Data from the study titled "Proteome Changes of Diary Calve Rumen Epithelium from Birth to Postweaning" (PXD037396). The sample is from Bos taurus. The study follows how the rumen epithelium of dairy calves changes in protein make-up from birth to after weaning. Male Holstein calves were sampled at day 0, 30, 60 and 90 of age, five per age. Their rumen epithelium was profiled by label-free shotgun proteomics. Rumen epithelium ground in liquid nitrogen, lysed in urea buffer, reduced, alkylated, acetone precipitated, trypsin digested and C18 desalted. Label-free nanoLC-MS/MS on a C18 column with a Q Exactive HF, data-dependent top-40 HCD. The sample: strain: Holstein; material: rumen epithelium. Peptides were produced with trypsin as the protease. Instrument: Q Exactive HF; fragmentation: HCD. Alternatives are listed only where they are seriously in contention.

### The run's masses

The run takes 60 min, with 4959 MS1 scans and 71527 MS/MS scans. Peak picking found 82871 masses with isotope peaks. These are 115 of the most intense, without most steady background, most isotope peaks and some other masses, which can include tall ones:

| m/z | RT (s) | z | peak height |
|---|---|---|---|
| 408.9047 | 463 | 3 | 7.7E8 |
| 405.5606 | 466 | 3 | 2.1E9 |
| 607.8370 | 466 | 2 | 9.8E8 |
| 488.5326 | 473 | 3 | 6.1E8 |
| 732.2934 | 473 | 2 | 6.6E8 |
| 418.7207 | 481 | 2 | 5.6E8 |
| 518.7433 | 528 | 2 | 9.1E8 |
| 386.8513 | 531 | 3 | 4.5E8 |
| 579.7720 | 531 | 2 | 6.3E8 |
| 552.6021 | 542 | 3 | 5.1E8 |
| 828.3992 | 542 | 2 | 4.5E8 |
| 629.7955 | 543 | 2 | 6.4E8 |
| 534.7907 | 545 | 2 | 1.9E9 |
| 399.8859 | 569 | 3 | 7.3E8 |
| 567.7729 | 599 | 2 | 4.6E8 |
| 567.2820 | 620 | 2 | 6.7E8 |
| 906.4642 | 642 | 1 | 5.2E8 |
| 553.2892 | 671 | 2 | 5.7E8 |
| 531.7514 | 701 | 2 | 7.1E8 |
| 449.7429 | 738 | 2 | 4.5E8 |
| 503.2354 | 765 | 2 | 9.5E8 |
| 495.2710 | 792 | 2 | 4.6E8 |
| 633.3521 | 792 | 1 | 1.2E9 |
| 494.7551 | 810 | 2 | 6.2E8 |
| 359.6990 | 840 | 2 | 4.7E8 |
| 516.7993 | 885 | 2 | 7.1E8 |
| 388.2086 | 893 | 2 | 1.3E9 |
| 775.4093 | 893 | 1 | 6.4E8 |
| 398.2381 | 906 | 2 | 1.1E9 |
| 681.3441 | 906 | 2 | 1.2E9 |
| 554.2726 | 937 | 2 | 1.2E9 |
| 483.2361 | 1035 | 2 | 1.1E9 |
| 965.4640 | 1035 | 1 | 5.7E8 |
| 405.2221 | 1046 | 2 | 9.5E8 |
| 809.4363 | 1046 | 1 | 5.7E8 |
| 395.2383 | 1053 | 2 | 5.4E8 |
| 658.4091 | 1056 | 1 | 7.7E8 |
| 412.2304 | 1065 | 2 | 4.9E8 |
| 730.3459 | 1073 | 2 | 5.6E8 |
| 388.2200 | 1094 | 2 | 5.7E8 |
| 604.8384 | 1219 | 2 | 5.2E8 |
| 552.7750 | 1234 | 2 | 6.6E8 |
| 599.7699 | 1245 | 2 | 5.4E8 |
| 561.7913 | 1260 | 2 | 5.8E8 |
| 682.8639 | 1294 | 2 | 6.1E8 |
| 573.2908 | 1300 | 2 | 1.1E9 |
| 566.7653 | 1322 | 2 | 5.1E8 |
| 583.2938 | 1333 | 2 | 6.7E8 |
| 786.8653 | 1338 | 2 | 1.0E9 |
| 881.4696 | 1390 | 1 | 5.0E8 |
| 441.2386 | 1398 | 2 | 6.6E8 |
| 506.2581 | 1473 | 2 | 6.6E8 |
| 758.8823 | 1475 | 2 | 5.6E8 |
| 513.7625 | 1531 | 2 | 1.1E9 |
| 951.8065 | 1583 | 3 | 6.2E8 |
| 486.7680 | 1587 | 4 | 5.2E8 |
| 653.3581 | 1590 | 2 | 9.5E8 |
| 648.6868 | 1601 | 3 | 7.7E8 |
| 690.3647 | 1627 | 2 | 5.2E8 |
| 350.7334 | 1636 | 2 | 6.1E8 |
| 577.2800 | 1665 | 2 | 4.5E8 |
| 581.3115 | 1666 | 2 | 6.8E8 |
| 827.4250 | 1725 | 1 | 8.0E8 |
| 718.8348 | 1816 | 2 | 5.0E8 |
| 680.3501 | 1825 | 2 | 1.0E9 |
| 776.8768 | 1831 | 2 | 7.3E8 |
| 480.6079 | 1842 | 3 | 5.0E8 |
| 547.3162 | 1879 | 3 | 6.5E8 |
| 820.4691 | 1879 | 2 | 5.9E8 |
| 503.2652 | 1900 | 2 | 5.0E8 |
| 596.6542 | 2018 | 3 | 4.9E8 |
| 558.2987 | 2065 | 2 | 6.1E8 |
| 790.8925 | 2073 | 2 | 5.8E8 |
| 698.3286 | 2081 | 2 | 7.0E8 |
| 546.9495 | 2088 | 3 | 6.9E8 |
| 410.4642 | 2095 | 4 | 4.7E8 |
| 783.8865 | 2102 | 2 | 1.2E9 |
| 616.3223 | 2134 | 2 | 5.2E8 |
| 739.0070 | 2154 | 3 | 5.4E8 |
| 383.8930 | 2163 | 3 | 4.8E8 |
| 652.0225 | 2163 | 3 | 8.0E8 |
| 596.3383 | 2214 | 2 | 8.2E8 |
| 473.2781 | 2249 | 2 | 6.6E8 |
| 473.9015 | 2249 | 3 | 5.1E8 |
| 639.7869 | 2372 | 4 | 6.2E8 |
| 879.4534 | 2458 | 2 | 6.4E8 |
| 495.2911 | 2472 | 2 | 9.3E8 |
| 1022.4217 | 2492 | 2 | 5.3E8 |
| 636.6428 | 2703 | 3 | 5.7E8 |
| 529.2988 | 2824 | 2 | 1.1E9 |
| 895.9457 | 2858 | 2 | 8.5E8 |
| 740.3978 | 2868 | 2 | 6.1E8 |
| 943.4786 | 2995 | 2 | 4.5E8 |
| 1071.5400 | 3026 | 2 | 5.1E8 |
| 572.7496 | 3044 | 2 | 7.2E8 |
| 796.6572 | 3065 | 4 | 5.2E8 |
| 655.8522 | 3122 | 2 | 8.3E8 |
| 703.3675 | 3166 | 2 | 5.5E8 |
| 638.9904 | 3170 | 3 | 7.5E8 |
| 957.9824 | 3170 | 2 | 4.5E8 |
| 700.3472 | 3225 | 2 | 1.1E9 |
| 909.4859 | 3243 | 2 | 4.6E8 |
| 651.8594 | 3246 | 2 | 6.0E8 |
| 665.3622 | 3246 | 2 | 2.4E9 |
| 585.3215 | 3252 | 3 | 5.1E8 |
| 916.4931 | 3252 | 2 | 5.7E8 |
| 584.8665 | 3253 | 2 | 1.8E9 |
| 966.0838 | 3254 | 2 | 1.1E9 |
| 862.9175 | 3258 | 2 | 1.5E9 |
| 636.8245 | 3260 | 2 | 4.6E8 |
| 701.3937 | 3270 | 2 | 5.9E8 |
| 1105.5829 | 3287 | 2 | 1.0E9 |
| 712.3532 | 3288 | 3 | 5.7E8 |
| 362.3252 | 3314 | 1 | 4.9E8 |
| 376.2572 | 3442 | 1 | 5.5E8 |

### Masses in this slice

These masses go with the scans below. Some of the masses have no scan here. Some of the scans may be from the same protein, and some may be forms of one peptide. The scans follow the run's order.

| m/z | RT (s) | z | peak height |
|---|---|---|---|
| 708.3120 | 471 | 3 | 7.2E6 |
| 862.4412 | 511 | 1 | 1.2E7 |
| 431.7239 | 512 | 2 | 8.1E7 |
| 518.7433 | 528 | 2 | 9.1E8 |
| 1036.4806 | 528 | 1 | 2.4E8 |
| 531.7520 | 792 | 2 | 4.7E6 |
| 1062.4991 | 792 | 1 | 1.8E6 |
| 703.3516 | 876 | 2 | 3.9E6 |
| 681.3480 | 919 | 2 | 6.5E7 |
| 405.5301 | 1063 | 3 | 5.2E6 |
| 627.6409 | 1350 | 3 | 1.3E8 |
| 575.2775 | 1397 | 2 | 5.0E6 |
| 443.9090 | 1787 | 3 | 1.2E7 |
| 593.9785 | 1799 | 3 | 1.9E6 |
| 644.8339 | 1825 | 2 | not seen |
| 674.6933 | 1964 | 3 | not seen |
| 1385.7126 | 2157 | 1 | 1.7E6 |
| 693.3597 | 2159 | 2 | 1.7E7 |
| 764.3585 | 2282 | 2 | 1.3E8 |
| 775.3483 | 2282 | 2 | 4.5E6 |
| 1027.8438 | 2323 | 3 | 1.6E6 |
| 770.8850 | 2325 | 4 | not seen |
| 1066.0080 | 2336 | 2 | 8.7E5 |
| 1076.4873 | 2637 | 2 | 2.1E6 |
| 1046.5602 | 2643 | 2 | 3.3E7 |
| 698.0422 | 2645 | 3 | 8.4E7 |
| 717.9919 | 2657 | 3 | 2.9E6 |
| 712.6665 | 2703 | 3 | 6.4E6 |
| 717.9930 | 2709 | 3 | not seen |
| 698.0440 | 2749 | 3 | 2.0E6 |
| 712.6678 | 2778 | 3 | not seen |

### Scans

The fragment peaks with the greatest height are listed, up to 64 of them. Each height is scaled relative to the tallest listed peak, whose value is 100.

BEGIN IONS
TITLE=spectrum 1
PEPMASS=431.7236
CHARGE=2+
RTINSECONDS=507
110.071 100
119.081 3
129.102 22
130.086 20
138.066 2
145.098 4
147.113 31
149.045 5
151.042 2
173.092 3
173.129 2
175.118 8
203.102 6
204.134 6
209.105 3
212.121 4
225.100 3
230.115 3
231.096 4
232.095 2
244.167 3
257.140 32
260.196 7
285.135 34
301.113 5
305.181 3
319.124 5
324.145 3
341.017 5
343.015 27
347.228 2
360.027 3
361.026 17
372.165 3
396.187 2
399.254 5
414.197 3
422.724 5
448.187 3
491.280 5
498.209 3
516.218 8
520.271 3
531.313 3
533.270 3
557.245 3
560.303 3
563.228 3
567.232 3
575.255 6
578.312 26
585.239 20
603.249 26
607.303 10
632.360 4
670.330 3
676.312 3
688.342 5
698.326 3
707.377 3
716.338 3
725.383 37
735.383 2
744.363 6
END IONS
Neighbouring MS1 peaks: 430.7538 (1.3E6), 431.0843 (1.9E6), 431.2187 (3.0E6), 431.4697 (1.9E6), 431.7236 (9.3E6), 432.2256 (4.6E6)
Fragment assignments: 147.113 (y(1) +K) | 260.196 (y(2) +I) | 347.228 (y(3) +S) | 491.280 (y(5) +SG) | 578.312 (y(6) +S) | 725.383 (y(7) +F) | 285.135 (b(2) +HF) | 372.165 (b(3) +S) | 516.218 (b(5) +SG) | 603.249 (b(6) +S) | 716.338 (b(7) +I) | 129.102 (y(1)-H2O) | 130.086 (y(1)-NH3) | 560.303 (y(6)-H2O) | 707.377 (y(7)-H2O) | 498.209 (b(5)-H2O) | 585.239 (b(6)-H2O) | 698.326 (b(7)-H2O) | 257.140 (a(2)) | 575.255 (a(6)) | 688.342 (a(7)) | 422.724 (p-H2O^2+) | 319.124 (int(SSGS)) | 110.071 (imm H)
Hits:
1) HFSSGSIK	high
Protein: Keratin, type I cytoskeletal 17 (KRT17, A1L595) (or a close relative)

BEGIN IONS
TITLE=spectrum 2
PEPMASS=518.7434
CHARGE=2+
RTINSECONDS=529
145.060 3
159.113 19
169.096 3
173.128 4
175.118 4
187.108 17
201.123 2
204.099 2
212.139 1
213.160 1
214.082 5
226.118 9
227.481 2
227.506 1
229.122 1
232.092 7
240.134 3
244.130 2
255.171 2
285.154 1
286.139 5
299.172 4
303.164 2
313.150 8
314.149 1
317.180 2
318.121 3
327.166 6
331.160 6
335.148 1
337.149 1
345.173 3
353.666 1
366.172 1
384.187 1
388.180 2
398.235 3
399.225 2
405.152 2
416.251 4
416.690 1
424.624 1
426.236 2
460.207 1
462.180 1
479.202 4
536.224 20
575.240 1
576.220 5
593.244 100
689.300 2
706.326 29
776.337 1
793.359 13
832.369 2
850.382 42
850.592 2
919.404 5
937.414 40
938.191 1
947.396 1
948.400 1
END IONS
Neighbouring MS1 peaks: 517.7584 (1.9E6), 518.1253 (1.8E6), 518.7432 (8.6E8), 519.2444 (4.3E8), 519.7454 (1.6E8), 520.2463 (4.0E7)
Fragment assignments: 175.118 (y(1) +R) | 335.148 (y(2) +C[Carbamidomethyl]) | 479.202 (y(4) +GS) | 536.224 (y(5) +G) | 593.244 (y(6) +G) | 706.326 (y(7) +L) | 353.666 (y(7)^2+) | 793.359 (y(8) +S) | 850.382 (y(9) +G) | 937.414 (y(10) +S) | 187.108 (b(2) +VS) | 244.130 (b(3) +G) | 331.160 (b(4) +S) | 318.121 (y(2)-NH3) | 405.152 (y(3)-NH3) | 576.220 (y(6)-NH3) | 689.300 (y(7)-NH3) | 776.337 (y(8)-NH3) | 388.180 (y(8)-H2O^2+) | 832.369 (y(9)-H2O) | 416.690 (y(9)-H2O^2+) | 919.404 (y(10)-H2O) | 460.207 (y(10)-H2O^2+) | 169.096 (b(2)-H2O) | 226.118 (b(3)-H2O) | 313.150 (b(4)-H2O) | 426.236 (b(5)-H2O) | 159.113 (a(2)) | 303.164 (a(4)) | 145.060 (int(SG)) | 173.128 (int(SL-CO)) | 201.123 (int(SL)) | 214.082 (int(SGS-H2O)) | 232.092 (int(SGS)) | 285.154 (int(LGGG)) | 345.173 (int(SGSL))
Hits:
1) VSGSLGGGSC[Carbamidomethyl]R	high
Protein: Keratin, type I cytoskeletal 17 (KRT17, A1L595) (or a close relative)

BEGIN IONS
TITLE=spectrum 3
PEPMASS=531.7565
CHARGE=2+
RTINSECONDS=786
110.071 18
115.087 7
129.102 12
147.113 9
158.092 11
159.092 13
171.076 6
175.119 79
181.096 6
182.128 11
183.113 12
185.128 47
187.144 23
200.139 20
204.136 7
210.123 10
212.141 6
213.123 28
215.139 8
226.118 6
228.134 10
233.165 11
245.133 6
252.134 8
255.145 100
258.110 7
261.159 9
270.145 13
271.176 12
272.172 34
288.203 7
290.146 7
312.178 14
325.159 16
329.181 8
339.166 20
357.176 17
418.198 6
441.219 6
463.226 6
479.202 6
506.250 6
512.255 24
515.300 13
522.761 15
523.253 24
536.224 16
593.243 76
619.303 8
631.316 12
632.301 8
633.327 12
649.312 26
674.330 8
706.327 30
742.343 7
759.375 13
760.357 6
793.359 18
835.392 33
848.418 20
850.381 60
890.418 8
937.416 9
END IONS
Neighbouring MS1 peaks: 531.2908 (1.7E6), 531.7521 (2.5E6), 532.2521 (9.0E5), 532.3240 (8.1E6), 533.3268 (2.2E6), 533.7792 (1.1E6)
Compared with scan 2, the neutral mass is about 26.03 Da heavier. Shared peaks include scan 2's y(1), y(4), y(5), y(6), y(7), y(8), y(9) and y(10). Shifted by that mass: scan 2's b(4) to 357.176.
Fragment assignments: 175.119 (y(1) +R) | 479.202 (y(4) +GSC[Carbamidomethyl]) | 536.224 (y(5) +G) | 593.243 (y(6) +G) | 706.327 (y(7) +L) | 793.359 (y(8) +S) | 850.381 (y(9) +G) | 937.416 (y(10) +S) | 213.123 (b(2) +[Delta:H(2)C(2)]-VS) | 270.145 (b(3) +G) | 357.176 (b(4) +S) | 158.092 (y(1)-NH3) | 252.134 (b(3)-H2O) | 339.166 (b(4)-H2O) | 185.128 (a(2)) | 329.181 (a(4)) | 228.134 (int(LGG))
Hits:
1) [Delta:H(2)C(2)]-VSGSLGGGSC[Carbamidomethyl]R	fairly high
Protein: Keratin, type I cytoskeletal 17 (KRT17, A1L595) (or a close relative)

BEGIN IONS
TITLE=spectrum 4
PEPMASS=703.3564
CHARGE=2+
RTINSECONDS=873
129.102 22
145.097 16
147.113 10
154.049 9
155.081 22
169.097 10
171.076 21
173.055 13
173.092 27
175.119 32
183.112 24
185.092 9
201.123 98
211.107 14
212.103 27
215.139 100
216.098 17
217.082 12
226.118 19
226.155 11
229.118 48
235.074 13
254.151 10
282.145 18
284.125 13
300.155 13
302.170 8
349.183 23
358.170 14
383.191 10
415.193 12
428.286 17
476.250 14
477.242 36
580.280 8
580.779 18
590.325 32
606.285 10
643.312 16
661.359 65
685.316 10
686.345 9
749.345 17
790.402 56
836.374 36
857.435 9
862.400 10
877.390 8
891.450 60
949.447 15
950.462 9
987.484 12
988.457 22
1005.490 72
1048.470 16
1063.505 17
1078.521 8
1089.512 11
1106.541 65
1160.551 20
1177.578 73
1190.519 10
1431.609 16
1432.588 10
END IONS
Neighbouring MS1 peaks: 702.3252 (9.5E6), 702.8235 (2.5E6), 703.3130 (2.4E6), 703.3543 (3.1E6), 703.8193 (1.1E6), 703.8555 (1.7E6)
Fragment assignments: 175.119 (y(1) +R) | 349.183 (y(3) +SS) | 477.242 (y(4) +Q) | 590.325 (y(5) +L) | 661.359 (y(6) +A) | 790.402 (y(7) +E) | 891.450 (y(8) +T) | 1005.490 (y(9) +N) | 1106.541 (y(10) +T) | 1177.578 (y(11) +A) | 229.118 (b(2) +EV) | 300.155 (b(3) +A) | 987.484 (y(9)-H2O) | 1089.512 (y(10)-NH3) | 1160.551 (y(11)-NH3) | 580.779 (y(11)-NH3^2+) | 211.107 (b(2)-H2O) | 282.145 (b(3)-H2O) | 383.191 (b(4)-H2O) | 201.123 (a(2)) | 145.097 (int(AT-CO)) | 155.081 (int(AT-H2O)) | 173.092 (int(AT)) | 216.098 (int(TN))
Hits:
1) EVATNTEALQSSR	fairly high
Protein: a variant or close relative of Keratin, type I cytoskeletal 17 (KRT17, A1L595)

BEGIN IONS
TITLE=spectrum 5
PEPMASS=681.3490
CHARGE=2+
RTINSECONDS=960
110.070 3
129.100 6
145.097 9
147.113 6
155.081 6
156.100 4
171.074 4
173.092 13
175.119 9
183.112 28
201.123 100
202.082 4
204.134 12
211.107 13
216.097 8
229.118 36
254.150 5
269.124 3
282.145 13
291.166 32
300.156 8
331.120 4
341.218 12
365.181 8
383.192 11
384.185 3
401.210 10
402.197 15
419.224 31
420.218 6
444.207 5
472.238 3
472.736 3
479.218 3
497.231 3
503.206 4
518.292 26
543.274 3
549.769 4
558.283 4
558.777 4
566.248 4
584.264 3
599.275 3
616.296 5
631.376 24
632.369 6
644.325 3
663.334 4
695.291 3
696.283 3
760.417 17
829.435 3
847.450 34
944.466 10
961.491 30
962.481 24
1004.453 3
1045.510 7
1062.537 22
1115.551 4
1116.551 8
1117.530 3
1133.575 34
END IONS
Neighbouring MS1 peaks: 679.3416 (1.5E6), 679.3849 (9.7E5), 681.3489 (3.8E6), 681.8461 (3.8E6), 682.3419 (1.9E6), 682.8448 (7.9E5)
Fragment assignments: 147.113 (y(1) +K) | 204.134 (y(2) +G) | 291.166 (y(3) +S) | 419.224 (y(4) +Q) | 518.292 (y(5) +V) | 631.376 (y(6) +L) | 760.417 (y(7) +E) | 847.450 (y(8) +S) | 961.491 (y(9) +N) | 1062.537 (y(10) +T) | 1133.575 (y(11) +A) | 229.118 (b(2) +EV) | 300.156 (b(3) +A) | 129.100 (y(1)-H2O) | 402.197 (y(4)-NH3) | 829.435 (y(8)-H2O) | 944.466 (y(9)-NH3) | 472.736 (y(9)-NH3^2+) | 1045.510 (y(10)-NH3) | 1116.551 (y(11)-NH3) | 558.283 (y(11)-H2O^2+) | 558.777 (y(11)-NH3^2+) | 211.107 (b(2)-H2O) | 282.145 (b(3)-H2O) | 383.192 (b(4)-H2O) | 497.231 (b(5)-H2O) | 584.264 (b(6)-H2O) | 201.123 (a(2)) | 145.097 (int(AT-CO)) | 155.081 (int(AT-H2O)) | 173.092 (int(AT)) | 202.082 (int(NS)) | 216.097 (int(TN)) | 341.218 (int(LVQ)) | 444.207 (int(NSEL))
Hits:
1) EVATNSELVQSGK	high
Protein: Keratin, type I cytoskeletal 17 (KRT17, A1L595) (or a close relative)

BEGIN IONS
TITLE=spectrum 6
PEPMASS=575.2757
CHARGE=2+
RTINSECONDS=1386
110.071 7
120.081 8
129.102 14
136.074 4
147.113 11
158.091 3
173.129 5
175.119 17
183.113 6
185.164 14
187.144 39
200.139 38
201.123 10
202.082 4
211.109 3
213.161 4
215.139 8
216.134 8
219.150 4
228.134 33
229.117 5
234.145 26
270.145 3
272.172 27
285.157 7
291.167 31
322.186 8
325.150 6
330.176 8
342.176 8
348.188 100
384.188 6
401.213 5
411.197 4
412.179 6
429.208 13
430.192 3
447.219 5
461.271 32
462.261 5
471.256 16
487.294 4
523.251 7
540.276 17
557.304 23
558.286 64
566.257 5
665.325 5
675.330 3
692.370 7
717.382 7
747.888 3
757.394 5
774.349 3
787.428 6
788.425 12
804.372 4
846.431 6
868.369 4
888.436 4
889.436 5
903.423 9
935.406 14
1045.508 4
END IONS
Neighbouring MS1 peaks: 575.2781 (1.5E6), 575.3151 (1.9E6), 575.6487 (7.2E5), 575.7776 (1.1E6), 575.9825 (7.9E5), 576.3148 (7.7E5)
Fragment assignments: 147.113 (y(1) +K) | 447.219 (y(4) +QDG) | 675.330 (y(6) +EV) | 804.372 (y(7) +E) | 935.406 (y(8) +M) | 215.139 (b(2) +TI) | 129.102 (y(1)-H2O) | 429.208 (y(4)-H2O) | 430.192 (y(4)-NH3) | 187.144 (a(2))
Hits:
1) TIMEEVQDGK	fairly high
Protein: a variant or close relative of Keratin, type I cytoskeletal 17 (KRT17, A1L595)

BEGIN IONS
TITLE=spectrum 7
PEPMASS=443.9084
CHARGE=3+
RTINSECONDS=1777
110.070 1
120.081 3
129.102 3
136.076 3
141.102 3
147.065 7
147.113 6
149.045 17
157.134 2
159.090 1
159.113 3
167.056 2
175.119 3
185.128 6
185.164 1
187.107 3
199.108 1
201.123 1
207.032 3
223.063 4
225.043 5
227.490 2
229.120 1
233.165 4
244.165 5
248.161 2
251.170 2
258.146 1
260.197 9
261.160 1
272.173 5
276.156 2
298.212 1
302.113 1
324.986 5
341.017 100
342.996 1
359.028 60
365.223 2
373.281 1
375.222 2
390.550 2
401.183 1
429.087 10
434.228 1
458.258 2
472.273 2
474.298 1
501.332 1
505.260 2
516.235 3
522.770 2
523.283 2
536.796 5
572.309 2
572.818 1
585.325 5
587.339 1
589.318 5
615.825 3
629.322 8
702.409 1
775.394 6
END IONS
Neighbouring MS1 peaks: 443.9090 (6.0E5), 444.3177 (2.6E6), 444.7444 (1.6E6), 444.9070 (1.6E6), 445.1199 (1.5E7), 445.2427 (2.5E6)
Fragment assignments: 175.119 (y(1) +R) | 501.332 (y(4) +GLR) | 251.170 (y(4)^2+) | 365.223 (y(6)^2+ +IN[Deamidated]) | 458.258 (y(8)^2+ +AD) | 522.770 (y(9)^2+ +E) | 572.309 (y(10)^2+ +V) | 615.825 (y(11)^2+ +S) | 187.107 (b(2) +VS) | 159.113 (a(2))
Hits:
1) VSVEADIN[Deamidated]GLRR	medium
Protein: Keratin, type I cytoskeletal 17 (KRT17, A1L595) (or a close relative), if the peptide is right

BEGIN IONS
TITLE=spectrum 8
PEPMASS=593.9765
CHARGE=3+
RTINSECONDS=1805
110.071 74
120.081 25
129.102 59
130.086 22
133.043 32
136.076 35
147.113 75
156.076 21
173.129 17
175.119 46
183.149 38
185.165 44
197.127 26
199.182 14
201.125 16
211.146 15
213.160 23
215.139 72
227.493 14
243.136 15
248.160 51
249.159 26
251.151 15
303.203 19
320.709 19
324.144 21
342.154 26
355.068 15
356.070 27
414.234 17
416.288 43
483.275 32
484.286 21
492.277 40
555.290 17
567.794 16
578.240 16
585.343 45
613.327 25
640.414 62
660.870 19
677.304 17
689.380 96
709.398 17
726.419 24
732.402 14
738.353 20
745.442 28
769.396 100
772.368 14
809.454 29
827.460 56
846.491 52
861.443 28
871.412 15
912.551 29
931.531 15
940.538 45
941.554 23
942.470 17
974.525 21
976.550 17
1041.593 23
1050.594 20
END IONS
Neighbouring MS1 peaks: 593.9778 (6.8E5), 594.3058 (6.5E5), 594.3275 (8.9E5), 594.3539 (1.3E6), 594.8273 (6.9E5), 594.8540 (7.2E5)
Fragment assignments: 175.119 (y(1) +R) | 640.414 (y(6)) | 320.709 (y(6)^2+) | 1050.594 (y(10)) | 660.870 (y(13)^2+ +GGR) | 689.380 (y(14)^2+ +G) | 769.396 (y(15)^2+ +C[Carbamidomethyl]) | 243.136 (b(2) +EL) | 738.353 (b(15)-NH3^2+) | 215.139 (a(2)) | 133.043 (imm C(cam))
Hits:
1) ELC[Carbamidomethyl]GGGRPSPEPAALLR	fairly high
Protein: A-kinase anchoring protein 1 (AKAP1, E1BMU6)
Likely interfering peptide: RVLDELTLTK/2 at m/z 594.35, with 147.113 (y(1)) | 248.160 (y(2)) | 484.286 (b(4)) | 613.327 (b(5)) | 827.460 (b(7)) | 940.538 (b(8)) | 1041.593 (b(9))

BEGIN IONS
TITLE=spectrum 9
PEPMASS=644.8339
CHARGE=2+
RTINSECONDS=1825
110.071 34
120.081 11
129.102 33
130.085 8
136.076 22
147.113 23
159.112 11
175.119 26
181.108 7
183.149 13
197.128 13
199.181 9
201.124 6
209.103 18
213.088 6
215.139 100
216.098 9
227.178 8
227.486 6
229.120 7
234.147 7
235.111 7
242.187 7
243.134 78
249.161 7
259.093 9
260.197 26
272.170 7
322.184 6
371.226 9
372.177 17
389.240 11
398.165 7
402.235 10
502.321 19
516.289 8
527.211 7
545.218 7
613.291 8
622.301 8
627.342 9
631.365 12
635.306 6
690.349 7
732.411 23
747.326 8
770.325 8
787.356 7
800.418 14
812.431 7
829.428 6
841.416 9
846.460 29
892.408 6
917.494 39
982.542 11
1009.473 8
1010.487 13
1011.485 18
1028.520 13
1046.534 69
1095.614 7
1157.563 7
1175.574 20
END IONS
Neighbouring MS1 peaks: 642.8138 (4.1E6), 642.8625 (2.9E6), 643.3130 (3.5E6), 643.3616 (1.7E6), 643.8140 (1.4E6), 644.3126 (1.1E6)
Fragment assignments: 147.113 (y(1) +K) | 260.197 (y(2) +L) | 389.240 (y(3) +E) | 502.321 (y(4) +L) | 631.365 (y(5) +E) | 732.411 (y(6) +T) | 846.460 (y(7) +N) | 917.494 (y(8) +A) | 1046.534 (y(9) +E) | 1175.574 (y(10) +E) | 243.134 (b(2) +LE) | 372.177 (b(3) +E) | 787.356 (b(7)) | 129.102 (y(1)-H2O) | 130.085 (y(1)-NH3) | 242.187 (y(2)-H2O) | 371.226 (y(3)-H2O) | 829.428 (y(7)-NH3) | 1028.520 (y(9)-H2O) | 1157.563 (y(10)-H2O) | 770.325 (b(7)-NH3) | 215.139 (a(2)) | 216.098 (int(NT)) | 259.093 (int(EE))
Hits:
1) LEEANTELELK	high
Protein: Keratin, type I cytoskeletal 17 (KRT17, A1L595) (or a close relative)

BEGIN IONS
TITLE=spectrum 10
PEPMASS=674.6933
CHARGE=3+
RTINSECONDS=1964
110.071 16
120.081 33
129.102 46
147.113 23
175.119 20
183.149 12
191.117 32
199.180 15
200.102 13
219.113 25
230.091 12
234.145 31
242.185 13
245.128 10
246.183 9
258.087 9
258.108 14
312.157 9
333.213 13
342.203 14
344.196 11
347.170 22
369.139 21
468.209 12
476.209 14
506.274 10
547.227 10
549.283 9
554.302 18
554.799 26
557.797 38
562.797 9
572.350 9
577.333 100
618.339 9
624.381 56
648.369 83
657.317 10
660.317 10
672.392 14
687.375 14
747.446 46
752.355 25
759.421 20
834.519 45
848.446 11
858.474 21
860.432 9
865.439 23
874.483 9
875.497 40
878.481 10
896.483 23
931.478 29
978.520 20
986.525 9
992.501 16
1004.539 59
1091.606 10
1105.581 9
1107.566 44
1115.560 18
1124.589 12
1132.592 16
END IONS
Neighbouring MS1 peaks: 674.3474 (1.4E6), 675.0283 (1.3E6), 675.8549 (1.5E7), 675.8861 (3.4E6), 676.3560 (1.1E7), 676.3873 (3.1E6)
Fragment assignments: 175.119 (y(1) +R) | 624.381 (y(6)) | 834.519 (y(8) +PL) | 1091.606 (y(10) +PC[Carbamidomethyl]) | 875.497 (y(16)^2+) | 547.227 (b(5)) | 660.317 (b(6) +I) | 860.432 (b(8) +SL) | 931.478 (b(9) +A) | 245.128 (a(3)) | 110.071 (imm H)
Hits:
1) NSAHHISLAPC[Carbamidomethyl]PLPAAPLR	fairly high
Protein: A-kinase anchoring protein 1 (AKAP1, E1BMU6)

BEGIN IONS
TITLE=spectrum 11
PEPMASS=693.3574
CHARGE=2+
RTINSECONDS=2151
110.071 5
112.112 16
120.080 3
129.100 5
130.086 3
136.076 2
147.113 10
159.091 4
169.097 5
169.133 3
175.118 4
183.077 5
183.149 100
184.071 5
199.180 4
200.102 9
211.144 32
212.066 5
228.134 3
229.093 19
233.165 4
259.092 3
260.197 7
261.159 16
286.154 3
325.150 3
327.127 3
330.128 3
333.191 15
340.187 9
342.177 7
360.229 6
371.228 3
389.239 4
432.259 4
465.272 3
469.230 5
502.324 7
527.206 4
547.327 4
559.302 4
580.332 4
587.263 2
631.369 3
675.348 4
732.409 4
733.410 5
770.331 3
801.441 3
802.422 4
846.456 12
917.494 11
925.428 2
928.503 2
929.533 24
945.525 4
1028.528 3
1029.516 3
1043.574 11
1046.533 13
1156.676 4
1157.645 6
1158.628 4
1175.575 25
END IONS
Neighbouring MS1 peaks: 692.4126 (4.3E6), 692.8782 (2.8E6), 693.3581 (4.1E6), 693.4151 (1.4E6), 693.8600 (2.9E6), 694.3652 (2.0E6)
Relative to scan 9, the neutral mass is about 97.05 Da heavier. Shared peaks include scan 9's y(3), y(4), y(5), y(6), y(7), y(8), y(9) and y(10). Shifted by that mass: that scan's b(2) to 340.187 (b(3) here), b(3) to 469.230 (b(4) here).
Fragment assignments: 147.113 (y(1) +K) | 260.197 (y(2) +L) | 389.239 (y(3) +E) | 502.324 (y(4) +L) | 631.369 (y(5) +E) | 732.409 (y(6) +T) | 846.456 (y(7) +N) | 917.494 (y(8) +A) | 1046.533 (y(9) +E) | 1175.575 (y(10) +E) | 211.144 (b(2) +[Delta:H(2)C(2)]-AL) | 340.187 (b(3) +E) | 469.230 (b(4) +E) | 130.086 (y(1)-NH3) | 371.228 (y(3)-H2O) | 1028.528 (y(9)-H2O) | 1029.516 (y(9)-NH3) | 183.149 (a(2)) | 259.092 (int(EE)) | 330.128 (int(EEA))
Hits:
1) [Delta:H(2)C(2)]-ALEEANTELELK	fairly high
Protein: Keratin, type I cytoskeletal 17 (KRT17, A1L595) (or a close relative)

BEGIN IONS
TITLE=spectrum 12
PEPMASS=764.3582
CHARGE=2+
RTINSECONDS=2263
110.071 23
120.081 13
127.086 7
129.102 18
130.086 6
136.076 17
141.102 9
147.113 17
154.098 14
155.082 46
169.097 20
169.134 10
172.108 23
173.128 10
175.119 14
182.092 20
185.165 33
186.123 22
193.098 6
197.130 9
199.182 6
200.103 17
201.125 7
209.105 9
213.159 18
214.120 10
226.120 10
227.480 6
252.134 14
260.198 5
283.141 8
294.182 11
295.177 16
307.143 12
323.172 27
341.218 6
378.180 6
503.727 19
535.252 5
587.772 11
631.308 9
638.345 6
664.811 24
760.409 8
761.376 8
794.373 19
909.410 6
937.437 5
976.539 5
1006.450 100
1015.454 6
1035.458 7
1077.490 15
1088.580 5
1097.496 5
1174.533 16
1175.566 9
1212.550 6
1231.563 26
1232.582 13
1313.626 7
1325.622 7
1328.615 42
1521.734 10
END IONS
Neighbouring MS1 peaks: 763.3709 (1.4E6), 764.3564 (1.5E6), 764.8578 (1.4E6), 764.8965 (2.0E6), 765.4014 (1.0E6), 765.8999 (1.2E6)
Fragment assignments: 147.113 (y(1) +K) | 294.182 (y(2) +F) | 631.308 (y(5) +SSY) | 794.373 (y(6) +Y) | 1006.450 (y(8) +PD) | 503.727 (y(8)^2+) | 1077.490 (y(9) +A) | 1174.533 (y(10) +P) | 587.772 (y(10)^2+) | 1231.563 (y(11) +G) | 1328.615 (y(12) +P) | 664.811 (y(12)^2+) | 200.103 (b(2) +QA) | 129.102 (y(1)-H2O) | 130.086 (y(1)-NH3) | 182.092 (b(2)-H2O) | 172.108 (a(2)) | 127.086 (int(PG-CO)) | 141.102 (int(AP-CO)) | 155.082 (int(PG)) | 169.097 (int(AP)) | 226.120 (int(APG)) | 252.134 (int(PGP)) | 323.172 (int(APGP)) | 535.252 (int(PGPAPD)) | 120.081 (imm F) | 136.076 (imm Y)
Hits:
1) QAPGPAPDYSSYFK	high
Protein: Keratin, type I cytoskeletal 17 (KRT17, A1L595) (or a close relative)

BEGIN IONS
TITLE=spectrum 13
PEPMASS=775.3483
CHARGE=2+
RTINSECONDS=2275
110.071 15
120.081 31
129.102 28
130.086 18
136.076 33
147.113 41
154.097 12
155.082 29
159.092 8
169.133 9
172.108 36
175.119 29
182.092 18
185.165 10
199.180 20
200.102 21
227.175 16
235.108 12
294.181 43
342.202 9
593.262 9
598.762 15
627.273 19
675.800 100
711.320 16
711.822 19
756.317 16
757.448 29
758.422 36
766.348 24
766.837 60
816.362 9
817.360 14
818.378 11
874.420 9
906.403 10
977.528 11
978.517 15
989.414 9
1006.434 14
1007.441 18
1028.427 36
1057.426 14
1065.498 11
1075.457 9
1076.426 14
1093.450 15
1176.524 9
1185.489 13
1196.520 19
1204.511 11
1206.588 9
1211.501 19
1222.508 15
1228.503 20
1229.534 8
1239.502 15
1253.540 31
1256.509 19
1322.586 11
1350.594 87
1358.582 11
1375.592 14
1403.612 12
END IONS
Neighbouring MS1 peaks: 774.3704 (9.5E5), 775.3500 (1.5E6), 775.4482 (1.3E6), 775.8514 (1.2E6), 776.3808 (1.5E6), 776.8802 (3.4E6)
Against scan 12, the neutral mass is about 21.98 Da heavier. The peaks in common include scan 12's b(2), y(1) and y(2). Shifted by that mass, divided by the ion's charge: scan 12's y(8) to 1028.427, y(10) to 1196.520, y(10)^2+ to 598.762, y(11) to 1253.540, y(12) to 1350.594.
Fragment assignments: 147.113 (y(1) +K) | 294.181 (y(2) +F) | 1028.427 (y(8)) | 1196.520 (y(10) +PA) | 598.762 (y(10)^2+) | 1253.540 (y(11) +G) | 627.273 (y(11)^2+) | 1350.594 (y(12) +P) | 675.800 (y(12)^2+) | 711.320 (y(13)^2+ +A) | 200.102 (b(2) +QA) | 756.317 (b(8)) | 1006.434 (b(10) +YS) | 1093.450 (b(11) +S) | 1256.509 (b(12) +Y) | 129.102 (y(1)-H2O) | 130.086 (y(1)-NH3) | 182.092 (b(2)-H2O) | 1075.457 (b(11)-H2O) | 1076.426 (b(11)-NH3) | 1239.502 (b(12)-NH3) | 172.108 (a(2)) | 766.348 (p-H2O^2+) | 766.837 (p-NH3^2+) | 155.082 (int(PG)) | 120.081 (imm F) | 136.076 (imm Y) | 711.822 (y(13)^2+ iso1) | 1007.441 (b(10) iso1)
Hits:
1) QAPGPAPDYSSYFK with a sodium ion in place of a proton (+21.982 Da) (unlocalised)	fairly high
Protein: Keratin, type I cytoskeletal 17 (KRT17, A1L595) (or a close relative)

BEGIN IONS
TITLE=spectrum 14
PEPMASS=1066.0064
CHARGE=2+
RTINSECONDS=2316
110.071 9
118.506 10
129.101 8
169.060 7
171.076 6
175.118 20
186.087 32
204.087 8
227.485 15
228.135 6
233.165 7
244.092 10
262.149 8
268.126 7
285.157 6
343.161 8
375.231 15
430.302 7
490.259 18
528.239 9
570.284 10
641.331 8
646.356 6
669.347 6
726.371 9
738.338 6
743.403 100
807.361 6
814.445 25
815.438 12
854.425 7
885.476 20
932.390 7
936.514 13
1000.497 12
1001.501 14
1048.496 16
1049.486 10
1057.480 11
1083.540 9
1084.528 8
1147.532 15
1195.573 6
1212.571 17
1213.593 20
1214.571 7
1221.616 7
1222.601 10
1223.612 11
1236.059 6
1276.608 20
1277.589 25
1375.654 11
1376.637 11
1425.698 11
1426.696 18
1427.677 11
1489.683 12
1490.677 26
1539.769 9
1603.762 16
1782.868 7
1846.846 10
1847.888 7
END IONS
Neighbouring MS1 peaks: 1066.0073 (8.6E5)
Fragment assignments: 175.118 (y(1) +R) | 262.149 (y(2) +S) | 375.231 (y(3) +L) | 490.259 (y(4) +D) | 646.356 (y(6) +GV) | 743.403 (y(7) +P) | 814.445 (y(8) +A) | 885.476 (y(9) +A) | 1000.497 (y(10) +D) | 1147.532 (y(11) +M[Oxidation]) | 1276.608 (y(12) +E) | 1375.654 (y(13) +V) | 1490.677 (y(14) +N[Deamidated]) | 1603.762 (y(15) +I) | 1846.846 (y(18) +GGE) | 186.087 (b(2) +GQ) | 285.157 (b(3) +V) | 528.239 (b(6) +GGE) | 641.331 (b(7) +I) | 726.371 (y(7)-NH3) | 1083.540 (y(11)-CH4SO) | 1539.769 (y(15)-CH4SO) | 169.060 (b(2)-NH3) | 268.126 (b(3)-NH3) | 738.338 (b(8)-H2O) | 1057.480 (p-NH3^2+) | 228.135 (int(QV)) | 244.092 (int(GGE)) | 343.161 (int(VGGE)) | 1001.501 (y(10) iso1)
Hits:
1) GQVGGEIN[Deamidated]VEM[Oxidation]DAAPGVDLSR	fairly high
Protein: Keratin, type I cytoskeletal 17 (KRT17, A1L595) (or a close relative)

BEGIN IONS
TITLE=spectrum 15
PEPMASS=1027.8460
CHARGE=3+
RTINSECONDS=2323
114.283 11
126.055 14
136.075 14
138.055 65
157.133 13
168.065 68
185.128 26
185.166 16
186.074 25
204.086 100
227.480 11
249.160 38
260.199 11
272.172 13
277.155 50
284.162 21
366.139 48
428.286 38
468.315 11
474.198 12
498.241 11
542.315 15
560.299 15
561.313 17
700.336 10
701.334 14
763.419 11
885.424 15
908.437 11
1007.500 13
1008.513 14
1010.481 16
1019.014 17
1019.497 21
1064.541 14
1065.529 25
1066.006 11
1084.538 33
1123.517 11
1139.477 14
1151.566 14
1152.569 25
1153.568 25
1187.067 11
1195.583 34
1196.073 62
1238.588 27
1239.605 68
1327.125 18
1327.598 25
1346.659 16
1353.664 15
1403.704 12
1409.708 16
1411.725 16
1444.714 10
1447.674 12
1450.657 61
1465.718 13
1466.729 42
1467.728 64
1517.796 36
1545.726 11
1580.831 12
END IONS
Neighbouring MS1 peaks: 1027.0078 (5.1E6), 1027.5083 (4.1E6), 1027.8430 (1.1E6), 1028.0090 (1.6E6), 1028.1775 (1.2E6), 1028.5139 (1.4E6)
Fragment assignments: -
Hits: no confident match

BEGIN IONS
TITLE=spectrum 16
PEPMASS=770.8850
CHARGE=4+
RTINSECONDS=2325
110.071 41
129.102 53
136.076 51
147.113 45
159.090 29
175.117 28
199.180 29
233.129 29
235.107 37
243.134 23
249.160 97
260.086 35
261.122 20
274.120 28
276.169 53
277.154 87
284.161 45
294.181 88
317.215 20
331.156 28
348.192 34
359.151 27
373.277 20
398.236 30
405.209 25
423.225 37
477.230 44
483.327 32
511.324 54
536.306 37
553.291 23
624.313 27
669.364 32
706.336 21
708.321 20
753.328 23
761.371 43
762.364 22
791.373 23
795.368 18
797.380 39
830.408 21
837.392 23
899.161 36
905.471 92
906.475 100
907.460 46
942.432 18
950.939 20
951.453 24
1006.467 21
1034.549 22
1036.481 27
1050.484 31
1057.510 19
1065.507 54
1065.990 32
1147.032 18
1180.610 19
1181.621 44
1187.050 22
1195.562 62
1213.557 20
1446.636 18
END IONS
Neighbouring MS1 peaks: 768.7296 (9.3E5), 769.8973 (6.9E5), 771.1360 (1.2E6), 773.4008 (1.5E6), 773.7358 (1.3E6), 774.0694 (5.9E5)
Fragment assignments: 147.113 (y(1) +K) | 1036.481 (y(9)) | 1446.636 (y(12) +C[Carbamidomethyl]HI) | 837.392 (y(14)^2+ +QV) | 1065.507 (y(18)^2+) | 1147.032 (y(19)^2+ +Y) | 1195.562 (y(20)^2+ +P) | 797.380 (y(20)^3+) | 277.154 (b(2) +IY) | 1180.610 (b(10)) | 129.102 (y(1)-H2O) | 942.432 (y(16)-NH3^2+) | 1006.467 (y(17)-NH3^2+) | 1187.050 (y(20)-NH3^2+) | 1034.549 (b(9)-H2O) | 249.160 (a(2)) | 110.071 (imm H) | 136.076 (imm Y)
Hits:
1) IYISTLPYTQNIQVC[Carbamidomethyl]HIEGSQHHVDK	fairly high
Protein: A-kinase anchoring protein 1 (AKAP1, E1BMU6)

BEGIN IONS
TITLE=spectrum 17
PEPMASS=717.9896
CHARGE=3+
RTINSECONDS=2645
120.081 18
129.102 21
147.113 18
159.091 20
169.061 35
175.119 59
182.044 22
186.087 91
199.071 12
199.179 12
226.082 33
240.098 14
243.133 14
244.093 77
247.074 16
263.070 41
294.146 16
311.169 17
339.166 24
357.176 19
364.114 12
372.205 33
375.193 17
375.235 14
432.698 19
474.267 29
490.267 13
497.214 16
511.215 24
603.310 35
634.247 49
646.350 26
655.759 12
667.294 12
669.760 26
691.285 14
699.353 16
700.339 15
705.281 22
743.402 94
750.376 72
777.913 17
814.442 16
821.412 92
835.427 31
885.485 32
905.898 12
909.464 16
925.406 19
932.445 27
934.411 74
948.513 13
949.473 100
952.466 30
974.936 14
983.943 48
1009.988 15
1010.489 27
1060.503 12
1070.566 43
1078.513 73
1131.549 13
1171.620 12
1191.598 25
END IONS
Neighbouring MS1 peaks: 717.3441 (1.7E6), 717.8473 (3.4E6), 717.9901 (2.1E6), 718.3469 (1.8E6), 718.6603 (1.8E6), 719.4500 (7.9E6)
Against scan 14, the neutral mass is about 20.95 Da heavier. Shared peaks include scan 14's b(2), y(1), y(3), y(6), y(7), y(8) and y(9).
Fragment assignments: 175.119 (y(1) +R) | 375.235 (y(3) +LS) | 646.350 (y(6) +GVD) | 743.402 (y(7) +P) | 372.205 (y(7)^2+) | 814.442 (y(8) +A) | 885.485 (y(9) +A) | 1131.549 (y(11) +MD) | 905.898 (y(17)^2+) | 934.411 (y(18)^2+ +G) | 983.943 (y(19)^2+ +V) | 186.087 (b(2) +GQ) | 925.406 (y(18)-H2O^2+) | 974.936 (y(19)-H2O^2+) | 169.061 (b(2)-NH3) | 511.215 (b(6)-NH3) | 226.082 (int(GGE-H2O)) | 244.093 (int(GGE)) | 339.166 (int(EIN-H2O)) | 357.176 (int(EIN))
Hits:
1) GQVGGEINVEMDAAPGVDLSR with a calcium ion in place of two protons (+37.947 Da) (unlocalised)	fairly high
Protein: Keratin, type I cytoskeletal 17 (KRT17, A1L595) (or a close relative)

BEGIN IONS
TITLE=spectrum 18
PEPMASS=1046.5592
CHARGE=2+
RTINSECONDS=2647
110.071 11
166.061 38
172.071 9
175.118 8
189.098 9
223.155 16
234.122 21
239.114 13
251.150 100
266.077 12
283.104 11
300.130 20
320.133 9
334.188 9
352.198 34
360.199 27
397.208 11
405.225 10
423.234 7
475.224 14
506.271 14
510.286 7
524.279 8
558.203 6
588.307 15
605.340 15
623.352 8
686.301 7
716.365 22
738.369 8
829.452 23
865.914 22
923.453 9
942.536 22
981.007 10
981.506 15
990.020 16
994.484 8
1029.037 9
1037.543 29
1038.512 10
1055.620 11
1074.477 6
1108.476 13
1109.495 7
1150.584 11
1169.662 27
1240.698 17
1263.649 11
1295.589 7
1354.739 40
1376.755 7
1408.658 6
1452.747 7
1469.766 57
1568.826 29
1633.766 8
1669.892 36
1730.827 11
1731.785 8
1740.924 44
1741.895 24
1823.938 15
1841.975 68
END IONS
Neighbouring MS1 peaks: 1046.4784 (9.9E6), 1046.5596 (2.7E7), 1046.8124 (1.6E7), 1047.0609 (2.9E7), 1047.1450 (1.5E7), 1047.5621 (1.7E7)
Fragment assignments: 175.118 (y(1) +R) | 360.199 (y(3) +NA) | 475.224 (y(4) +D) | 588.307 (y(5) +I) | 716.365 (y(6) +Q) | 829.452 (y(7) +L) | 942.536 (y(8) +L) | 1055.620 (y(9) +L) | 1169.662 (y(10) +N) | 1240.698 (y(11) +A) | 1354.739 (y(12) +N) | 1469.766 (y(13) +D) | 1568.826 (y(14) +V) | 1669.892 (y(15) +T) | 1740.924 (y(16) +A) | 1841.975 (y(17) +T) | 990.020 (y(18)^2+ +H) | 251.150 (b(2) +IH) | 352.198 (b(3) +T) | 423.234 (b(4) +A) | 524.279 (b(5) +T) | 623.352 (b(6) +V) | 738.369 (b(7) +D) | 923.453 (b(9) +NA) | 1150.584 (b(11) +NL) | 1376.755 (b(13) +LL) | 1452.747 (y(13)-NH3) | 1823.938 (y(17)-H2O) | 981.007 (y(18)-H2O^2+) | 981.506 (y(18)-NH3^2+) | 334.188 (b(3)-H2O) | 405.225 (b(4)-H2O) | 506.271 (b(5)-H2O) | 605.340 (b(6)-H2O) | 223.155 (a(2)) | 1037.543 (p-H2O^2+) | 239.114 (int(HT)) | 110.071 (imm H)
Hits:
1) IHTATVDNANLLLQIDNAR	high
Protein: Keratin, type I cytoskeletal 17 (KRT17, A1L595) (or a close relative)
Likely interfering peptide: NGQPESEDKYGTTPPQLDADSSYFLYSK/3 at m/z 1046.48, with 172.071 (b(2)) | 300.130 (b(3)) | 397.208 (y(3)) | 994.484 (y(8)) | 1408.658 (y(12)) | 1633.766 (y(14)) | 1730.827 (y(15))

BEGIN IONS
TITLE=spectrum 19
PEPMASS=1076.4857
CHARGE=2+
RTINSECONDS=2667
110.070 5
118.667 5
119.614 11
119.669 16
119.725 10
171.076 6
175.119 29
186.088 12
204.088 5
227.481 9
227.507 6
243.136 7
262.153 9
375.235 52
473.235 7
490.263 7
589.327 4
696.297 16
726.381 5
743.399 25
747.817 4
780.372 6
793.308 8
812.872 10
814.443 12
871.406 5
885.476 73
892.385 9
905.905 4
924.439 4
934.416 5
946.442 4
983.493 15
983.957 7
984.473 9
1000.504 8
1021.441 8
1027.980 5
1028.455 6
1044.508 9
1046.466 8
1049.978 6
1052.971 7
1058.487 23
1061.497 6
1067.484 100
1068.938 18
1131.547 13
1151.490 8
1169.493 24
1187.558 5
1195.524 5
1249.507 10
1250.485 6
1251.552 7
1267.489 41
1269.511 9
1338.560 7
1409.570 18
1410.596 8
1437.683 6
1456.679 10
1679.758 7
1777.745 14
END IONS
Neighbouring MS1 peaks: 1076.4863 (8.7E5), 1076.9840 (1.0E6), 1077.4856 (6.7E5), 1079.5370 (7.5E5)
The same neutral mass as scan 17, in a different charge state and at about the same time. A modification may sit on another residue here, which would move the fragments between the two sites. Shared peaks include scan 17's y(3), y(7), y(8), y(9), y(11), y(17)^2+, y(18)^2+ and y(19)^2+.
Fragment assignments: 175.119 (y(1) +R) | 262.153 (y(2) +S) | 375.235 (y(3) +L) | 490.263 (y(4) +D) | 589.327 (y(5) +V) | 743.399 (y(7) +PG) | 814.443 (y(8) +A) | 885.476 (y(9) +A) | 1000.504 (y(10) +D) | 1131.547 (y(11) +M) | 905.905 (y(17)^2+) | 934.416 (y(18)^2+ +G) | 983.957 (y(19)^2+ +V) | 186.088 (b(2) +GQ) | 793.308 (b(8)) | 892.385 (b(9) +V) | 1021.441 (b(10) +E) | 1267.489 (b(12) +MD) | 1409.570 (b(14) +AA) | 1777.745 (b(18)) | 473.235 (y(4)-NH3) | 726.381 (y(7)-NH3) | 983.493 (y(10)-NH3) | 1456.679 (y(14)-NH3) | 1249.507 (b(12)-H2O) | 1250.485 (b(12)-NH3) | 1067.484 (p-H2O^2+)
Hits:
1) GQVGGEINVEMDAAPGVDLSR plus a calcium ion in place of two protons (+37.947 Da), site not determined	fairly high
Protein: Keratin, type I cytoskeletal 17 (KRT17, A1L595) (or a close relative)

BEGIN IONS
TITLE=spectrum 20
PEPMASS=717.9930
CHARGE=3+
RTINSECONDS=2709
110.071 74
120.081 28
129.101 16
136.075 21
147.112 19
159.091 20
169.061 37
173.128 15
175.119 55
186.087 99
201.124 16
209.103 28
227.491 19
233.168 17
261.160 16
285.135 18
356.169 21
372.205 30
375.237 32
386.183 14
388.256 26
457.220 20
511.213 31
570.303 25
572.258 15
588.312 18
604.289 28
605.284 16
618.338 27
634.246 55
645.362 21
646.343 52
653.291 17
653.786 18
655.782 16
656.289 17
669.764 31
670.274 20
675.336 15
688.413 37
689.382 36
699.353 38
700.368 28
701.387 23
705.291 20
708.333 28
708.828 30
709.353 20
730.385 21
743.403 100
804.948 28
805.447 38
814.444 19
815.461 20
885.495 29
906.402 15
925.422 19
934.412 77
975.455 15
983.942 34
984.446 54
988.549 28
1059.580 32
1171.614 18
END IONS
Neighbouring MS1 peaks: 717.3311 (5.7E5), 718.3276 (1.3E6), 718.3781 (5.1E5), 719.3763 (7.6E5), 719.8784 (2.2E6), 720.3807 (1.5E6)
Fragment assignments: 175.119 (y(1) +R) | 375.237 (y(3) +LS) | 646.343 (y(6) +GVD) | 743.403 (y(7) +P) | 372.205 (y(7)^2+) | 814.444 (y(8) +A) | 934.412 (y(18)^2+) | 983.942 (y(19)^2+ +V) | 186.087 (b(2) +GQ) | 169.061 (b(2)-NH3) | 984.446 (y(19)^2+ iso1)
Hits:
1) GQVGGEINVEMDAAPGVDLSR + a calcium ion in place of two protons (+37.947 Da) (site open)	low
Protein: Keratin, type I cytoskeletal 17 (KRT17, A1L595) (or a close relative), if the peptide is right

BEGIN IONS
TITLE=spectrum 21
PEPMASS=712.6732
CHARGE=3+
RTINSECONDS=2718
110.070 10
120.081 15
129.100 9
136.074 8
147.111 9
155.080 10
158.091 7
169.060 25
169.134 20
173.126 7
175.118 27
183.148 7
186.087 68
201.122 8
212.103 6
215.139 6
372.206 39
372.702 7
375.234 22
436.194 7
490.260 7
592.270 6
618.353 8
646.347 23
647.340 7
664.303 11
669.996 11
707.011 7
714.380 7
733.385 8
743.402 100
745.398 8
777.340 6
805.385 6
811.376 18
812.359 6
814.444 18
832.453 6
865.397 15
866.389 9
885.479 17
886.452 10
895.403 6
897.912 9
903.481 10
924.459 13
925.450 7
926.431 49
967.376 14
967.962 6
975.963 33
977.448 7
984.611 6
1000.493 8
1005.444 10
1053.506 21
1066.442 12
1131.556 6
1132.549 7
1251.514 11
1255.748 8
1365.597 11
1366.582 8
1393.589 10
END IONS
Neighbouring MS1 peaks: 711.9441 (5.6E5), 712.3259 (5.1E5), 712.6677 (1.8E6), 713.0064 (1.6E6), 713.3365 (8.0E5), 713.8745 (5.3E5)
Compared with scan 17, this peptide measures about 15.95 Da lighter. Recurring here: that scan's y(1), y(3), y(6), y(7), y(7)^2+, y(8), y(9) and y(11). Shifted by that mass, divided by the ion's charge: that scan's y(17)^2+ to 897.912, y(18)^2+ to 926.431, y(19)^2+ to 975.963.
Fragment assignments: 175.118 (y(1) +R) | 375.234 (y(3) +LS) | 490.260 (y(4) +D) | 646.347 (y(6) +GV) | 743.402 (y(7) +P) | 372.206 (y(7)^2+) | 814.444 (y(8) +A) | 885.479 (y(9) +A) | 1000.493 (y(10) +D) | 1131.556 (y(11) +M) | 897.912 (y(17)^2+) | 926.431 (y(18)^2+ +G) | 975.963 (y(19)^2+ +V) | 186.087 (b(2) +GQ) | 1005.444 (b(10)) | 1251.514 (b(12) +MD) | 1393.589 (b(14) +AA) | 169.060 (b(2)-NH3) | 158.091 (a(2)) | 1365.597 (a(14)) | 155.080 (int(PG)) | 201.122 (int(LS))
Hits:
1) GQVGGEINVEMDAAPGVDLSR plus a sodium ion in place of a proton (+21.982 Da), site not determined	fairly high
Protein: Keratin, type I cytoskeletal 17 (KRT17, A1L595) (or a close relative)

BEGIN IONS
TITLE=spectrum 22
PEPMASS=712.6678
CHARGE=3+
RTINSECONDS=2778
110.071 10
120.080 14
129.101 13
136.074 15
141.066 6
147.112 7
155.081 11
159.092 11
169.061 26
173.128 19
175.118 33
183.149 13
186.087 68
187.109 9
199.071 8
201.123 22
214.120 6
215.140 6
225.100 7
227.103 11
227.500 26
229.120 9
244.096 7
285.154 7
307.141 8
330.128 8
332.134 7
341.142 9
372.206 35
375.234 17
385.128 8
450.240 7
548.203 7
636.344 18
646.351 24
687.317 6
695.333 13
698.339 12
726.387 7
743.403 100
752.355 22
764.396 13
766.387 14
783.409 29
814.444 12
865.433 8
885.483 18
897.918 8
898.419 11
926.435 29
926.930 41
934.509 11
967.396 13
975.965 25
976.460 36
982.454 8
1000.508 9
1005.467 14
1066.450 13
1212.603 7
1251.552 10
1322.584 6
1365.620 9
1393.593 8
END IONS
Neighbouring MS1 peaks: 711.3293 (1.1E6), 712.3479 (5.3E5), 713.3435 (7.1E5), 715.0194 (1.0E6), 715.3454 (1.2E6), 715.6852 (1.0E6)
Same precursor as scan 21. A modification may sit on another residue here, which would move the fragments between the two sites. Shared peaks include that scan's y(7), y(7)^2+, y(8), y(9), y(10), y(17)^2+, y(18)^2+ and y(19)^2+.
Fragment assignments: 175.118 (y(1) +R) | 375.234 (y(3) +LS) | 646.351 (y(6) +GVD) | 743.403 (y(7) +P) | 372.206 (y(7)^2+) | 814.444 (y(8) +A) | 885.483 (y(9) +A) | 1000.508 (y(10) +D) | 897.918 (y(17)^2+) | 926.435 (y(18)^2+ +G) | 975.965 (y(19)^2+ +V) | 186.087 (b(2) +GQ) | 285.154 (b(3) +V) | 1005.467 (b(10)) | 1251.552 (b(12) +MD) | 1322.584 (b(13) +A) | 1393.593 (b(14) +A) | 726.387 (y(7)-NH3) | 169.061 (b(2)-NH3) | 155.081 (int(PG)) | 173.128 (int(LS-CO)) | 201.123 (int(LS)) | 214.120 (int(NV)) | 229.120 (int(VE)) | 898.419 (y(17)^2+ iso1) | 926.930 (y(18)^2+ iso1) | 976.460 (y(19)^2+ iso1)
Hits:
1) GQVGGEINVEMDAAPGVDLSR, carrying a sodium ion in place of a proton (+21.982 Da) at an undetermined site	fairly high
Protein: Keratin, type I cytoskeletal 17 (KRT17, A1L595) (or a close relative)

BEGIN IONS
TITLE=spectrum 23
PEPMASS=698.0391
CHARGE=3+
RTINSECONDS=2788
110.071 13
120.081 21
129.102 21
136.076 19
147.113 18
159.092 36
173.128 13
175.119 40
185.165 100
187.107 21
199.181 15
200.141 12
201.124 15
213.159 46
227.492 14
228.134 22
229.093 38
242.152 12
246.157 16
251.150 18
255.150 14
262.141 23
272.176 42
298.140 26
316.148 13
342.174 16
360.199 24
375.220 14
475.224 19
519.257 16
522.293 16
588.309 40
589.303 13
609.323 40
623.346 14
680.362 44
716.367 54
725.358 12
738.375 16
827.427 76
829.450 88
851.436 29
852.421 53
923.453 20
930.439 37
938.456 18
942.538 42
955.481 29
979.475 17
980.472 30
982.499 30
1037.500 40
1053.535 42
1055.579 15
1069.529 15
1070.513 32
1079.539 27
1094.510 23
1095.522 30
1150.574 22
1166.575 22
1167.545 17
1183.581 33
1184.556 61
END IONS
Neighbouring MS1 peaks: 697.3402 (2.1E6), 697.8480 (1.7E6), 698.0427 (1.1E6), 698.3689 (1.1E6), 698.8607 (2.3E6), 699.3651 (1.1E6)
Same neutral mass as scan 18, at another charge, but 2 min later. The peaks in common include scan 18's b(11), y(1), y(3), y(4), y(5), y(6), y(7) and y(8).
Fragment assignments: 175.119 (y(1) +R) | 246.157 (y(2) +A) | 360.199 (y(3) +N) | 475.224 (y(4) +D) | 588.309 (y(5) +I) | 716.367 (y(6) +Q) | 829.450 (y(7) +L) | 942.538 (y(8) +L) | 251.150 (b(2) +IH) | 623.346 (b(6)) | 738.375 (b(7) +D) | 852.421 (b(8) +N) | 923.453 (b(9) +A) | 1037.500 (b(10) +N) | 519.257 (b(10)^2+) | 1150.574 (b(11) +L) | 680.362 (b(13)-NH3^2+) | 298.140 (int(TVD-H2O)) | 316.148 (int(TVD)) | 110.071 (imm H)
Hits:
1) IHTATVDNANLLLQIDNAR	high
Protein: Keratin, type I cytoskeletal 17 (KRT17, A1L595) (or a close relative)
Likely interfering peptide: VLNNQFASFIDK/2 at m/z 698.37, with 147.113 (y(1)) | 213.159 (b(2)) | 262.141 (y(2)) | 375.220 (y(3)) | 522.293 (y(4)) | 609.323 (y(5)) | 827.427 (y(7)) | 955.481 (y(8)) | 1069.529 (y(9))

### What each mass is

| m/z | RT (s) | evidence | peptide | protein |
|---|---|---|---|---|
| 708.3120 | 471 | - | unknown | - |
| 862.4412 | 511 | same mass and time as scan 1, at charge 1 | HFSSGSIK | KRT17 (or a close relative) |
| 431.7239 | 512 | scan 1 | HFSSGSIK | KRT17 (or a close relative) |
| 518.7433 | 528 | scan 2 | VSGSLGGGSC[Carbamidomethyl]R | KRT17 (or a close relative) |
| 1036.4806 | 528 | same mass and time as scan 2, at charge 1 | VSGSLGGGSC[Carbamidomethyl]R | KRT17 (or a close relative) |
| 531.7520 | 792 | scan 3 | [Delta:H(2)C(2)]-VSGSLGGGSC[Carbamidomethyl]R | KRT17 (or a close relative) |
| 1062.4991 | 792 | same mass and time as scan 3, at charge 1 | [Delta:H(2)C(2)]-VSGSLGGGSC[Carbamidomethyl]R | KRT17 (or a close relative) |
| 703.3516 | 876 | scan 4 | EVATNTEALQSSR | a variant or close relative of KRT17 |
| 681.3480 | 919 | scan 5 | EVATNSELVQSGK | KRT17 (or a close relative) |
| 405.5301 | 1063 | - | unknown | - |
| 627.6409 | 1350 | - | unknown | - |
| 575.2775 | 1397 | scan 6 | TIMEEVQDGK | a variant or close relative of KRT17 |
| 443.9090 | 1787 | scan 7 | VSVEADIN[Deamidated]GLRR (uncertain) | KRT17 (or a close relative), if the peptide is right |
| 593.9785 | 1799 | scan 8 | ELC[Carbamidomethyl]GGGRPSPEPAALLR | AKAP1 |
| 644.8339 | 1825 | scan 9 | LEEANTELELK | KRT17 (or a close relative) |
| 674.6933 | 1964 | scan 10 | NSAHHISLAPC[Carbamidomethyl]PLPAAPLR | AKAP1 |
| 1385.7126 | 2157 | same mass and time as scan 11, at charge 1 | [Delta:H(2)C(2)]-ALEEANTELELK | KRT17 (or a close relative) |
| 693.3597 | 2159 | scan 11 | [Delta:H(2)C(2)]-ALEEANTELELK | KRT17 (or a close relative) |
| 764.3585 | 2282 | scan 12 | QAPGPAPDYSSYFK | KRT17 (or a close relative) |
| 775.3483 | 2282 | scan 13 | QAPGPAPDYSSYFK with a sodium ion in place of a proton (+21.982 Da); the site is not settled | KRT17 (or a close relative) |
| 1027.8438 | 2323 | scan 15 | unknown | - |
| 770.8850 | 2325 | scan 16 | IYISTLPYTQNIQVC[Carbamidomethyl]HIEGSQHHVDK | AKAP1 |
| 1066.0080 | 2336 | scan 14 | GQVGGEIN[Deamidated]VEM[Oxidation]DAAPGVDLSR | KRT17 (or a close relative) |
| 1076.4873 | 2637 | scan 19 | GQVGGEINVEMDAAPGVDLSR, carrying a calcium ion in place of two protons (+37.947 Da) at an undetermined site | KRT17 (or a close relative) |
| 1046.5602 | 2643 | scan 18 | IHTATVDNANLLLQIDNAR | KRT17 (or a close relative) |
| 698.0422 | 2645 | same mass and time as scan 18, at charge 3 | IHTATVDNANLLLQIDNAR | KRT17 (or a close relative) |
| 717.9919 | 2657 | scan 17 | GQVGGEINVEMDAAPGVDLSR plus a calcium ion in place of two protons (+37.947 Da), site not determined | KRT17 (or a close relative) |
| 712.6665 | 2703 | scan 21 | GQVGGEINVEMDAAPGVDLSR with a sodium ion in place of a proton (+21.982 Da); the site is not settled | KRT17 (or a close relative) |
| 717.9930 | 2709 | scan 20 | GQVGGEINVEMDAAPGVDLSR, carrying a calcium ion in place of two protons (+37.947 Da) at an undetermined site (only a guess) | KRT17 (or a close relative), if the peptide is right |
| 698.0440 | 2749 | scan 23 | IHTATVDNANLLLQIDNAR | KRT17 (or a close relative) |
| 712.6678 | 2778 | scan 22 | GQVGGEINVEMDAAPGVDLSR plus a sodium ion in place of a proton (+21.982 Da), site not determined | KRT17 (or a close relative) |

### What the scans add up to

- Scans 1, 2, 3, 4, 5, 6, 9, 11, 12, 13, 14, 17, 18, 19, 21, 22 and 23: 10 peptides of Keratin, type I cytoskeletal 17 (KRT17, A1L595) or of its close relatives. Scans 7 and 20 may belong here too.
- Scans 8, 10 and 16: 3 peptides of A-kinase anchoring protein 1 (AKAP1, E1BMU6). These scans cover residues 74-90, 394-412 and 581-606 of its 843 residues.